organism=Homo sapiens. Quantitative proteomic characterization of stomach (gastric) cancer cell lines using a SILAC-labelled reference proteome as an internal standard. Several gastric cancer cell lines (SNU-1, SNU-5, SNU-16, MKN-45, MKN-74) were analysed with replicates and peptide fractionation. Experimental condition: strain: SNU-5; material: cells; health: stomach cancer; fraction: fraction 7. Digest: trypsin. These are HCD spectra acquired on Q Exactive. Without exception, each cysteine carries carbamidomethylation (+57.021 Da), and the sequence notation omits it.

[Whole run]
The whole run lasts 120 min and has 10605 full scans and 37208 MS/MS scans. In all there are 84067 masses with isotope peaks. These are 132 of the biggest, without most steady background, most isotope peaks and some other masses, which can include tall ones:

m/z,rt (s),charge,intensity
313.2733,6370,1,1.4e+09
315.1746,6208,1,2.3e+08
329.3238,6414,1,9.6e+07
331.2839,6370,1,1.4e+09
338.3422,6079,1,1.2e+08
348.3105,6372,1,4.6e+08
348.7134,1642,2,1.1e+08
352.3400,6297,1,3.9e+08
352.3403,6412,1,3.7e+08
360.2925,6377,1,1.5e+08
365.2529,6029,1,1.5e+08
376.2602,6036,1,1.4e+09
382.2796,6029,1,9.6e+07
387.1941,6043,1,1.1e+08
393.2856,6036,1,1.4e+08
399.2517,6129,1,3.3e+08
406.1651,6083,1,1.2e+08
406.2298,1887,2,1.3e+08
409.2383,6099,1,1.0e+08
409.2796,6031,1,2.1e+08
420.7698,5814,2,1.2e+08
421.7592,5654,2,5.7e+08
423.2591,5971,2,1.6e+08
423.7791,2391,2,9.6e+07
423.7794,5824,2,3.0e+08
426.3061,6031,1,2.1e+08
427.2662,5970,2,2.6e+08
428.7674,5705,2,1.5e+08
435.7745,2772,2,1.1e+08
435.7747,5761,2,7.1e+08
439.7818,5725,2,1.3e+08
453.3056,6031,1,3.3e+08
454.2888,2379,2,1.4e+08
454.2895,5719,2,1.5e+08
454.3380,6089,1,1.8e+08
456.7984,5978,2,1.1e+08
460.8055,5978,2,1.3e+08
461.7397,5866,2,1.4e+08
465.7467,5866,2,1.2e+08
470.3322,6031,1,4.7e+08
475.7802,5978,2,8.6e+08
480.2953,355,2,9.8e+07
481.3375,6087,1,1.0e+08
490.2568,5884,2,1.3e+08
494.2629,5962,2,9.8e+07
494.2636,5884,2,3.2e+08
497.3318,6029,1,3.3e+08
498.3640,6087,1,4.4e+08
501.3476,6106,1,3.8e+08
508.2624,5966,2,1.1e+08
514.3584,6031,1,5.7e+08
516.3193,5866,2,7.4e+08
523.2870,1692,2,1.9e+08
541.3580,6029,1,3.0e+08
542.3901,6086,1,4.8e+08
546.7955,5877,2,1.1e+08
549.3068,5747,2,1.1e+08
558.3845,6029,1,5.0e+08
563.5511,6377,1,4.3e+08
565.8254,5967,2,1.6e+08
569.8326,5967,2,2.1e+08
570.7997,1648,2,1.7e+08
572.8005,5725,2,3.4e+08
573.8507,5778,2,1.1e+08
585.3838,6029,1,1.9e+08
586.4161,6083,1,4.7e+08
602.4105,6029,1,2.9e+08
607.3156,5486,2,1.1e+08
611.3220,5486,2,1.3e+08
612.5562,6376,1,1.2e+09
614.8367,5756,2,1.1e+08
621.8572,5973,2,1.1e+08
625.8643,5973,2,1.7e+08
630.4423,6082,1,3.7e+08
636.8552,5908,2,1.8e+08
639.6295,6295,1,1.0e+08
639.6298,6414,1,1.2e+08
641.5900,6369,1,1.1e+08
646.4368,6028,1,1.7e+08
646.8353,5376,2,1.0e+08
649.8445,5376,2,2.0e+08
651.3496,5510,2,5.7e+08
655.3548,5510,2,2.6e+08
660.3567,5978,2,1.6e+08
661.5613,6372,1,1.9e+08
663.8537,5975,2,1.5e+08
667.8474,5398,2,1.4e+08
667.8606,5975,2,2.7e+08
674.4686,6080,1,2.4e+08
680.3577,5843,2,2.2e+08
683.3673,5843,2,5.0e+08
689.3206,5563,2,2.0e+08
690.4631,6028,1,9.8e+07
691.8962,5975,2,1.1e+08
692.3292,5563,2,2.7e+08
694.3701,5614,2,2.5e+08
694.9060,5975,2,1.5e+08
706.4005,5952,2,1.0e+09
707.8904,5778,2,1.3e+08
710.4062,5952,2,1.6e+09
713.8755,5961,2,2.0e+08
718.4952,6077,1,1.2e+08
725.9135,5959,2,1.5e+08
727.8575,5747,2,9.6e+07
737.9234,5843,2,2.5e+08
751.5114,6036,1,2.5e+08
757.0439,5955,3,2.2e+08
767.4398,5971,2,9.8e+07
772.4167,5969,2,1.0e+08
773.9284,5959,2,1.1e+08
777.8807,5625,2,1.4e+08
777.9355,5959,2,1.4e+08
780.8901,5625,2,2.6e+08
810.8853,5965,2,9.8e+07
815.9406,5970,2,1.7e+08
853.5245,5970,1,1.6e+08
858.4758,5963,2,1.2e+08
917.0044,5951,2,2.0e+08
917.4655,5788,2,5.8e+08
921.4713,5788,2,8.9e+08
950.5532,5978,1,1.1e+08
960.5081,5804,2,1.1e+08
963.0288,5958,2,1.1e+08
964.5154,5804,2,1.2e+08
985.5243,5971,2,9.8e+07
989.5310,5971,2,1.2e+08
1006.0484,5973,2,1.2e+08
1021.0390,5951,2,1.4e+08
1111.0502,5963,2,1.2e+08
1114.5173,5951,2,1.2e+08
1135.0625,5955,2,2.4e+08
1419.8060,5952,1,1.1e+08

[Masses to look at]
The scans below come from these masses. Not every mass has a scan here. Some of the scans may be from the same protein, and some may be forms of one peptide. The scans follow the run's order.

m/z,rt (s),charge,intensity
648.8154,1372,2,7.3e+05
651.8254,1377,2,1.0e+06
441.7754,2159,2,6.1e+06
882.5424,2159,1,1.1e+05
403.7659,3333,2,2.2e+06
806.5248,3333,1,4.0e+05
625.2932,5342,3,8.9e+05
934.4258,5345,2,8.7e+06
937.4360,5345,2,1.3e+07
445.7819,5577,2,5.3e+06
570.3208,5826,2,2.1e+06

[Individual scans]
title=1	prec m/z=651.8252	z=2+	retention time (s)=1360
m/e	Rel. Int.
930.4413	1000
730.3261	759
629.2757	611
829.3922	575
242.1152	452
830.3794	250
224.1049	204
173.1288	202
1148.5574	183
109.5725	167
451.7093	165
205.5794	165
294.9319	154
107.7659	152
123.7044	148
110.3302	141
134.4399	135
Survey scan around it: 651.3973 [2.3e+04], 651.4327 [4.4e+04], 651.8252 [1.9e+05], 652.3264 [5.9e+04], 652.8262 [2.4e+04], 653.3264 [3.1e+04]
Shortlist:
#1 ATSITVTGSGSCR(+6) (90%)
Source protein: Dystroglycan 1 (DAG1, Q14118)
Identified fragments: 629.2757 (y6), 730.3261 (y7), 829.3922 (y8), 930.4413 (y9), 242.1152 (b3-H2O)

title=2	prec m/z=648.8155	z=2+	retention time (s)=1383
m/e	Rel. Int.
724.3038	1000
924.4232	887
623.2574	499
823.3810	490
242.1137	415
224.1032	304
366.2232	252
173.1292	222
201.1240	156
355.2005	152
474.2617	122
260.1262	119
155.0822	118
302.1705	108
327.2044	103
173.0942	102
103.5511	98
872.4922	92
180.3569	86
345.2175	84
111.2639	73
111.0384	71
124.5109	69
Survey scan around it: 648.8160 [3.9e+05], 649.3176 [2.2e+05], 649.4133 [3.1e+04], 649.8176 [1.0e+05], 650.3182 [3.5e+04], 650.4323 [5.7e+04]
Compared with scan 1, the neutral mass is about 6.02 Da lighter. Shifted by that mass: scan 1's y6 to 623.2574, y7 to 724.3038, y8 to 823.3810, y9 to 924.4232.
Shortlist:
#1 ATSITVTGSGSCR (99%)
Source protein: Dystroglycan 1 (DAG1, Q14118)
Identified fragments: 623.2574 (y6), 724.3038 (y7), 823.3810 (y8), 924.4232 (y9), 173.0942 (b2), 260.1262 (b3), 474.2617 (b5), 155.0822 (b2-H2O), 242.1137 (b3-H2O), 355.2005 (b4-H2O), 173.1292 (int(SI-CO)), 201.1240 (int(SI))

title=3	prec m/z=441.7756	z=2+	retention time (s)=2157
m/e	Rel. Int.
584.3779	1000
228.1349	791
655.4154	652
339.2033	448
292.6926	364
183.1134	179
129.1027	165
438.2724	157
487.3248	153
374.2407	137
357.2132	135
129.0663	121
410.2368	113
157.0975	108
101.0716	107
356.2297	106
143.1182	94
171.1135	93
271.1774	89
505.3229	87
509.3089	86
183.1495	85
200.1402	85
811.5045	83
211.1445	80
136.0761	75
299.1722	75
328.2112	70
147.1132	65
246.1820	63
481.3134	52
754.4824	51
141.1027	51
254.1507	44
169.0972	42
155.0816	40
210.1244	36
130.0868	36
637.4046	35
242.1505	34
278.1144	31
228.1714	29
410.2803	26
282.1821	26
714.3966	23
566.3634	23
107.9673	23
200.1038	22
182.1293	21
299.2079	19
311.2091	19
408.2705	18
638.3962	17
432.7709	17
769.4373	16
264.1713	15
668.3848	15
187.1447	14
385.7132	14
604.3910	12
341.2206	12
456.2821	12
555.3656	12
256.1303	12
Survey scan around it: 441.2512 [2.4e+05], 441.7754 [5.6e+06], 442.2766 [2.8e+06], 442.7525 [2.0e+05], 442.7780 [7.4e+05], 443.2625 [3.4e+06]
Shortlist:
#1 AGVAPLQVK (99%)
Source protein: Filamin-A (FLNA, P21333)
Identified fragments: 147.1132 (y1), 246.1820 (y2), 374.2407 (y3), 487.3248 (y4), 584.3779 (y5), 292.6926 (y5 2+), 655.4154 (y6), 328.2112 (y6 2+), 754.4824 (y7), 811.5045 (y8), 129.0663 (b2), 228.1349 (b3), 299.1722 (b4), 509.3089 (b6), 129.1027 (y1-H2O), 130.0868 (y1-NH3), 228.1714 (y2-H2O), 356.2297 (y3-H2O), 357.2132 (y3-NH3), 210.1244 (b3-H2O), 101.0716 (a2), 200.1402 (a3), 271.1774 (a4), 481.3134 (a6), 432.7709 (prec-H2O 2+), 141.1027 (int(AP-CO)), 143.1182 (int(VA-CO)), 157.0975 (int(GV)), 169.0972 (int(AP)), 171.1135 (int(VA)), 183.1495 (int(PL-CO)), 211.1445 (int(PL)), 242.1505 (int(LQ)), 282.1821 (int(APL)), 339.2033 (int(PLQ)), 341.2206 (int(LQV)), 438.2724 (int(PLQV))

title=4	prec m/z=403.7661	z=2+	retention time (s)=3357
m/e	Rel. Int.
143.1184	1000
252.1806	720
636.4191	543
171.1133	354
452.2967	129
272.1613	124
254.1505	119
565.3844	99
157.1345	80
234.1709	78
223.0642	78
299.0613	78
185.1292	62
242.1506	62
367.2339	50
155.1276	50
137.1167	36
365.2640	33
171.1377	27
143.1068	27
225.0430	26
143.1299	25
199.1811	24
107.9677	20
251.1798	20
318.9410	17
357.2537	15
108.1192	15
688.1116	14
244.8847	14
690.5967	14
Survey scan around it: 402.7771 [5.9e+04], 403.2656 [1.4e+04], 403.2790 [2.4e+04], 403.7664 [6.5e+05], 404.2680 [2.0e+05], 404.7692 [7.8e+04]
Shortlist:
#1 AVAISLPK(+8) (99%)
Source protein: Serpin H1 (SERPINH1, P50454)
Identified fragments: 155.1276 (y1), 252.1806 (y2), 365.2640 (y3), 452.2967 (y4), 565.3844 (y5), 636.4191 (y6), 171.1133 (b2), 242.1506 (b3), 137.1167 (y1-H2O), 234.1709 (y2-H2O), 143.1184 (a2), 157.1345 (int(AI-CO)), 185.1292 (int(AI)), 254.1505 (int(AIS-H2O)), 272.1613 (int(AIS))

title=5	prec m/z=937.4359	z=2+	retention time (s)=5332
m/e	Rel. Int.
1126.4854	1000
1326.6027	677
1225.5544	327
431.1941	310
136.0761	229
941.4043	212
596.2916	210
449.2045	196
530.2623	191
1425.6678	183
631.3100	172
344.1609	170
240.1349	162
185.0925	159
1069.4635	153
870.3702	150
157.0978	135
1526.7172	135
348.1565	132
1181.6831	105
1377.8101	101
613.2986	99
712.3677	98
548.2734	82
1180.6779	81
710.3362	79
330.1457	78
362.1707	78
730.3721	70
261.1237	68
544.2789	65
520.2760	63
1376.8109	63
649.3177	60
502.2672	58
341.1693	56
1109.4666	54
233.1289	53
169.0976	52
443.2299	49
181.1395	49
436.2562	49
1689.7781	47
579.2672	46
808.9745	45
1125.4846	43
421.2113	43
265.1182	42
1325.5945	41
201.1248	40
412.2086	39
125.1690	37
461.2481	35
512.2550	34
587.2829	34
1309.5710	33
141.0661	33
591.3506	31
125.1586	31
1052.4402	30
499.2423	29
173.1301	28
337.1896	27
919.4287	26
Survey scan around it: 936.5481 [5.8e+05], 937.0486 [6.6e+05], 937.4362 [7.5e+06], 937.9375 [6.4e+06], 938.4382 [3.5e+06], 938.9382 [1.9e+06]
Shortlist:
#1 SPYTVTVGQACNPSACR(+6) (99%)
Source protein: Filamin-A (FLNA, P21333)
Identified fragments: 181.1395 (y1), 341.1693 (y2), 412.2086 (y3), 499.2423 (y4), 596.2916 (y5), 710.3362 (y6), 870.3702 (y7), 941.4043 (y8), 1069.4635 (y9), 1126.4854 (y10), 1225.5544 (y11), 1326.6027 (y12), 1425.6678 (y13), 1526.7172 (y14), 1689.7781 (y15), 185.0925 (b2), 348.1565 (b3), 449.2045 (b4), 548.2734 (b5), 649.3177 (b6), 579.2672 (y5-NH3), 1052.4402 (y9-NH3), 1109.4666 (y10-NH3), 1309.5710 (y12-NH3), 330.1457 (b3-H2O), 431.1941 (b4-H2O), 530.2623 (b5-H2O), 631.3100 (b6-H2O), 730.3721 (b7-H2O), 157.0978 (a2), 421.2113 (a4), 520.2760 (a5), 173.1301 (int(TV-CO)), 201.1248 (int(TV)), 233.1289 (int(PY-CO)), 261.1237 (int(PY)), 265.1182 (int(YT)), 344.1609 (int(PYT-H2O)), 362.1707 (int(PYT)), 136.0761 (Y immonium)

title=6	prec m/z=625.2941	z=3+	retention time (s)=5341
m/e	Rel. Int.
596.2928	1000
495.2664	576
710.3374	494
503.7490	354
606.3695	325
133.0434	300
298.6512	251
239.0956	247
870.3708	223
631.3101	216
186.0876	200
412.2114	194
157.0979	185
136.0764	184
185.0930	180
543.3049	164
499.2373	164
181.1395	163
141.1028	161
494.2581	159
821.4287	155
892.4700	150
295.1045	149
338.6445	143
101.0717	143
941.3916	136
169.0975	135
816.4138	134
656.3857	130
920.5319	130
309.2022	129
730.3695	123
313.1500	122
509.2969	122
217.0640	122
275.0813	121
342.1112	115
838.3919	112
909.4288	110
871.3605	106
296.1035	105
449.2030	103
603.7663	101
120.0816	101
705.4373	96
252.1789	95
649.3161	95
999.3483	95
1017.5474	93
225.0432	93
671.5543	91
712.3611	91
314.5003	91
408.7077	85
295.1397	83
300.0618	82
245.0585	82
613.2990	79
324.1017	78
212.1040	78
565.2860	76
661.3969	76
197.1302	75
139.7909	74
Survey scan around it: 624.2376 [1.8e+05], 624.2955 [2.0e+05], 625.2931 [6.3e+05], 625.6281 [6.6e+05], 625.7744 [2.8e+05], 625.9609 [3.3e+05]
The same neutral mass as scan 5, at another charge and at about the same time. The peaks in common include that scan's b6, y1, y3, y4, y5, y6, y7 and y8.
Shortlist:
#1 SPYTVTVGQACNPSACR(+6) (99%)
Source protein: Filamin-A (FLNA, P21333)
Identified fragments: 181.1395 (y1), 412.2114 (y3), 499.2373 (y4), 596.2928 (y5), 298.6512 (y5 2+), 710.3374 (y6), 870.3708 (y7), 941.3916 (y8), 185.0930 (b2), 449.2030 (b4), 649.3161 (b6), 631.3101 (b6-H2O), 730.3695 (b7-H2O), 157.0979 (a2), 101.0717 (Q immonium), 133.0434 (C(cam) immonium), 136.0764 (Y immonium)

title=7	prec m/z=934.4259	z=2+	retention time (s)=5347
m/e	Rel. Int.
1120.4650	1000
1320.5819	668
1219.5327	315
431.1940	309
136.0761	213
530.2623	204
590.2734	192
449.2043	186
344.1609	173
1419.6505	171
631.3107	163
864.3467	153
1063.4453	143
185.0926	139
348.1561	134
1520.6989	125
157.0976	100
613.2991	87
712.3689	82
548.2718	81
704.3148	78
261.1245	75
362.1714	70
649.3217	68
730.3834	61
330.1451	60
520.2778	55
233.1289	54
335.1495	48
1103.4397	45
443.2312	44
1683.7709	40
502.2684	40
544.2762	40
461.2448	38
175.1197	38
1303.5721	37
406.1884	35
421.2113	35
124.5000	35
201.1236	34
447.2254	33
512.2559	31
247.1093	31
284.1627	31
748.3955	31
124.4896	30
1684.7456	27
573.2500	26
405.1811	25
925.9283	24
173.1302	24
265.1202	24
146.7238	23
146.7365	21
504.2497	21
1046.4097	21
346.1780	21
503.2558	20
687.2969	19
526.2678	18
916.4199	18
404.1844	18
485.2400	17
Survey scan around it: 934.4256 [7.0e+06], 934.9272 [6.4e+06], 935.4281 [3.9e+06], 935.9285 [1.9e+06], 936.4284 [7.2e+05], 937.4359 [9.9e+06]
Against scan 5, this peptide measures about 6.02 Da lighter. Shared peaks include scan 5's b2, b3, b4, b5 and b6. Shifted by that mass: scan 5's y1 to 175.1197, y2 to 335.1495, y3 to 406.1884, y5 to 590.2734, y6 to 704.3148.
Shortlist:
#1 SPYTVTVGQACNPSACR (99%)
Source protein: Filamin-A (FLNA, P21333)
Identified fragments: 175.1197 (y1), 335.1495 (y2), 406.1884 (y3), 590.2734 (y5), 704.3148 (y6), 864.3467 (y7), 1063.4453 (y9), 1120.4650 (y10), 1219.5327 (y11), 1320.5819 (y12), 1419.6505 (y13), 1520.6989 (y14), 1683.7709 (y15), 185.0926 (b2), 348.1561 (b3), 449.2043 (b4), 548.2718 (b5), 649.3217 (b6), 748.3955 (b7), 573.2500 (y5-NH3), 1046.4097 (y9-NH3), 1103.4397 (y10-NH3), 330.1451 (b3-H2O), 431.1940 (b4-H2O), 530.2623 (b5-H2O), 631.3107 (b6-H2O), 730.3834 (b7-H2O), 157.0976 (a2), 421.2113 (a4), 520.2778 (a5), 173.1302 (int(TV-CO)), 201.1236 (int(TV)), 233.1289 (int(PY-CO)), 247.1093 (int(YT-H2O)), 261.1245 (int(PY)), 265.1202 (int(YT)), 344.1609 (int(PYT-H2O)), 362.1714 (int(PYT)), 136.0761 (Y immonium)

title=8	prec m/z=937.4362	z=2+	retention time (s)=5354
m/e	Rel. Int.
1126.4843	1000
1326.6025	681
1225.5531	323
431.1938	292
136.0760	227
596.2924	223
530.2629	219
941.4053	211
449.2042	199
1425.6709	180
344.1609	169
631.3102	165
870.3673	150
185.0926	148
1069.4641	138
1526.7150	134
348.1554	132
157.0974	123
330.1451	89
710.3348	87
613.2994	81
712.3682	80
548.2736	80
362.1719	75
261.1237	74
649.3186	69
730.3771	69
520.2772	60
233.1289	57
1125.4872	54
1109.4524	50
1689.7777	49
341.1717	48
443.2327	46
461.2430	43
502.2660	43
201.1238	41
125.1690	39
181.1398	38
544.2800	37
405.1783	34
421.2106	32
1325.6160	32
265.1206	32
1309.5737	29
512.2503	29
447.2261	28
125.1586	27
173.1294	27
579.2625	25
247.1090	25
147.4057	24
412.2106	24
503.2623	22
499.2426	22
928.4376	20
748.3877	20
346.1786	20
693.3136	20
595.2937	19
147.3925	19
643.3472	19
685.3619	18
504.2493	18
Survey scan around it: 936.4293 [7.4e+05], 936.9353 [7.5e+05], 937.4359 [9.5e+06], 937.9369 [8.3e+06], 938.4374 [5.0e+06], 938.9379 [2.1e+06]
Same precursor as scan 5 and at about the same time. Recurring here: that scan's y8, y9, y10, y11, y12, y13, y14 and y15.
Shortlist:
#1 SPYTVTVGQACNPSACR(+6) (99%)
Source protein: Filamin-A (FLNA, P21333)
Identified fragments: 181.1398 (y1), 341.1717 (y2), 412.2106 (y3), 499.2426 (y4), 596.2924 (y5), 710.3348 (y6), 870.3673 (y7), 941.4053 (y8), 1069.4641 (y9), 1126.4843 (y10), 1225.5531 (y11), 1326.6025 (y12), 1425.6709 (y13), 1526.7150 (y14), 1689.7777 (y15), 185.0926 (b2), 348.1554 (b3), 449.2042 (b4), 548.2736 (b5), 649.3186 (b6), 748.3877 (b7), 579.2625 (y5-NH3), 693.3136 (y6-NH3), 1109.4524 (y10-NH3), 1309.5737 (y12-NH3), 330.1451 (b3-H2O), 431.1938 (b4-H2O), 530.2629 (b5-H2O), 631.3102 (b6-H2O), 730.3771 (b7-H2O), 157.0974 (a2), 421.2106 (a4), 520.2772 (a5), 928.4376 (prec-H2O 2+), 173.1294 (int(TV-CO)), 201.1238 (int(TV)), 233.1289 (int(PY-CO)), 247.1090 (int(YT-H2O)), 261.1237 (int(PY)), 265.1206 (int(YT)), 344.1609 (int(PYT-H2O)), 362.1719 (int(PYT)), 461.2430 (int(PYTV)), 136.0760 (Y immonium)

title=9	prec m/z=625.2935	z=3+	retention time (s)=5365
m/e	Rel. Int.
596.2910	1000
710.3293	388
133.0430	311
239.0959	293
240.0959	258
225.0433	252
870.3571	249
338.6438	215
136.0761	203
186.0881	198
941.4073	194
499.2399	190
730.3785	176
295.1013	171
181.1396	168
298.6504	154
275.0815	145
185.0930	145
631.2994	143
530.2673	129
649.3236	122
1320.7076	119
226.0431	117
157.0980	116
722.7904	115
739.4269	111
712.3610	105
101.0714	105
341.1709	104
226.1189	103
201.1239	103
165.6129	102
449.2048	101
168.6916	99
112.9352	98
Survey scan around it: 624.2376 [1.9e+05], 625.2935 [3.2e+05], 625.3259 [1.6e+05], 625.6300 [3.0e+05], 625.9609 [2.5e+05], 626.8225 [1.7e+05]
Same neutral mass as scan 8, at another charge and at about the same time. The peaks in common include scan 8's b4, b6, y1, y2, y4, y5, y6 and y8.
Shortlist:
#1 SPYTVTVGQACNPSACR(+6) (99%)
Source protein: Filamin-A (FLNA, P21333)
Identified fragments: 181.1396 (y1), 341.1709 (y2), 499.2399 (y4), 596.2910 (y5), 298.6504 (y5 2+), 710.3293 (y6), 941.4073 (y8), 185.0930 (b2), 449.2048 (b4), 649.3236 (b6), 530.2673 (b5-H2O), 730.3785 (b7-H2O), 157.0980 (a2), 186.0881 (int(GQ)), 201.1239 (int(TV)), 275.0815 (int(CN)), 101.0714 (Q immonium), 133.0430 (C(cam) immonium), 136.0761 (Y immonium)

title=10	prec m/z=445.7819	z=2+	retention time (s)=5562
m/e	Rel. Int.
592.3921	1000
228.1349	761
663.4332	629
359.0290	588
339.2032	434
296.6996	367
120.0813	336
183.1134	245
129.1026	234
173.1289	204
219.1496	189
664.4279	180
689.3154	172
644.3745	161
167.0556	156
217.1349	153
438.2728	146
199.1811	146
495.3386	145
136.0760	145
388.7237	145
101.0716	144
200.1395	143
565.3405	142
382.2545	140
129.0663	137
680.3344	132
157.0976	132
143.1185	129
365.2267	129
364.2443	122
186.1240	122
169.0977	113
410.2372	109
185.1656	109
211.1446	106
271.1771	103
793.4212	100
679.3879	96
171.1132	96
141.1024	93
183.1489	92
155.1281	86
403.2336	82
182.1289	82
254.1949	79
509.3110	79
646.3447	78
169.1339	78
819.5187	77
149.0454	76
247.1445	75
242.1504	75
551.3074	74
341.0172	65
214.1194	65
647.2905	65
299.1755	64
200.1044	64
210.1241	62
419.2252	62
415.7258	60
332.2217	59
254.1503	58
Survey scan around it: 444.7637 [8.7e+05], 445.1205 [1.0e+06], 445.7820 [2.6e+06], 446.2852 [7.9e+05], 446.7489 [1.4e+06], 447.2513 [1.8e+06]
Against scan 3, the neutral mass is about 8.01 Da heavier. Recurring here: that scan's b2, b3, b4 and b6. Shifted by that mass: that scan's y1 to 155.1281, y2 to 254.1949, y3 to 382.2545, y4 to 495.3386, y5 to 592.3921.
Shortlist:
#1 AGVAPLQVK(+8) (99%)
Source protein: Filamin-A (FLNA, P21333)
Identified fragments: 155.1281 (y1), 254.1949 (y2), 382.2545 (y3), 495.3386 (y4), 592.3921 (y5), 296.6996 (y5 2+), 663.4332 (y6), 332.2217 (y6 2+), 819.5187 (y8), 129.0663 (b2), 228.1349 (b3), 299.1755 (b4), 509.3110 (b6), 364.2443 (y3-H2O), 365.2267 (y3-NH3), 210.1241 (b3-H2O), 101.0716 (a2), 200.1395 (a3), 271.1771 (a4), 339.2032 (int(PLQ)), 438.2728 (int(PLQV))

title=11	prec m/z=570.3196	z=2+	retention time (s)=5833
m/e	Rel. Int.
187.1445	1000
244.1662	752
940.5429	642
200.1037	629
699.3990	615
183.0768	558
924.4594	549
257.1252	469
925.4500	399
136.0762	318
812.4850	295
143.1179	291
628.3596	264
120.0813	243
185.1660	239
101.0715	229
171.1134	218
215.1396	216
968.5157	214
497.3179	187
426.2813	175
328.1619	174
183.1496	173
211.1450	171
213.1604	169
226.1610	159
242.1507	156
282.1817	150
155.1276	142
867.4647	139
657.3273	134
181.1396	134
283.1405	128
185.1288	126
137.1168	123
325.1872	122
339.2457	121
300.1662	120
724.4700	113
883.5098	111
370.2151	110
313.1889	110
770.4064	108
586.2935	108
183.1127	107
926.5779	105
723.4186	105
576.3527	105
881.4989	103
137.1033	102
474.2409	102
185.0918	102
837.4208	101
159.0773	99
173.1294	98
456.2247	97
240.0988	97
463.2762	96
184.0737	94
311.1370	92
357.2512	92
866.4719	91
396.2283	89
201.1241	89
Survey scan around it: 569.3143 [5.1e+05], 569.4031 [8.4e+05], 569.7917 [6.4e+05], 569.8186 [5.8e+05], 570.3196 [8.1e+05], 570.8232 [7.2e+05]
Shortlist:
#1 AQGAIAMASIAK(+8) (99%)
Source protein: Proteasome adapter and scaffold protein ECM29 (ECPAS, Q5VYK3)
Identified fragments: 155.1276 (y1), 226.1610 (y2), 339.2457 (y3), 426.2813 (y4), 497.3179 (y5), 628.3596 (y6), 699.3990 (y7), 812.4850 (y8), 883.5098 (y9), 940.5429 (y10), 200.1037 (b2), 257.1252 (b3), 328.1619 (b4), 137.1168 (y1-H2O), 183.0768 (b2-NH3), 240.0988 (b3-NH3), 311.1370 (b4-NH3), 300.1662 (a4), 242.1507 (int(GAI)), 313.1889 (int(GAIA)), 101.0715 (Q immonium)

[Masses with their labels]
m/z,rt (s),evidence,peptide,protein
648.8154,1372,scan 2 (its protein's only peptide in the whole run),ATSITVTGSGSCR,DAG1 (rests on one peptide)
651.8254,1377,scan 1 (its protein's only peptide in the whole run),ATSITVTGSGSCR(+6),DAG1 (rests on one peptide)
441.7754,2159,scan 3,AGVAPLQVK,FLNA
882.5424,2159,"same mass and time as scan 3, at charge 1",AGVAPLQVK,FLNA
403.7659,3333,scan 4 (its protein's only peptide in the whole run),AVAISLPK(+8),SERPINH1 (rests on one peptide)
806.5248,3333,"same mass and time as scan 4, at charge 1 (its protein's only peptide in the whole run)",AVAISLPK(+8),SERPINH1 (rests on one peptide)
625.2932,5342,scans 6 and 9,SPYTVTVGQACNPSACR(+6),FLNA
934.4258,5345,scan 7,SPYTVTVGQACNPSACR,FLNA
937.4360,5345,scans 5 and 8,SPYTVTVGQACNPSACR(+6),FLNA
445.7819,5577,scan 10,AGVAPLQVK(+8),FLNA
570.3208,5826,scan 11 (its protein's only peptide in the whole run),AQGAIAMASIAK(+8),ECPAS (rests on one peptide)

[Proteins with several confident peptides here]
- Scans 3, 5, 6, 7, 8, 9 and 10: 2 peptides of Filamin-A (FLNA, P21333). These scans cover residues 468-484 and 1478-1486 of its 2647 residues.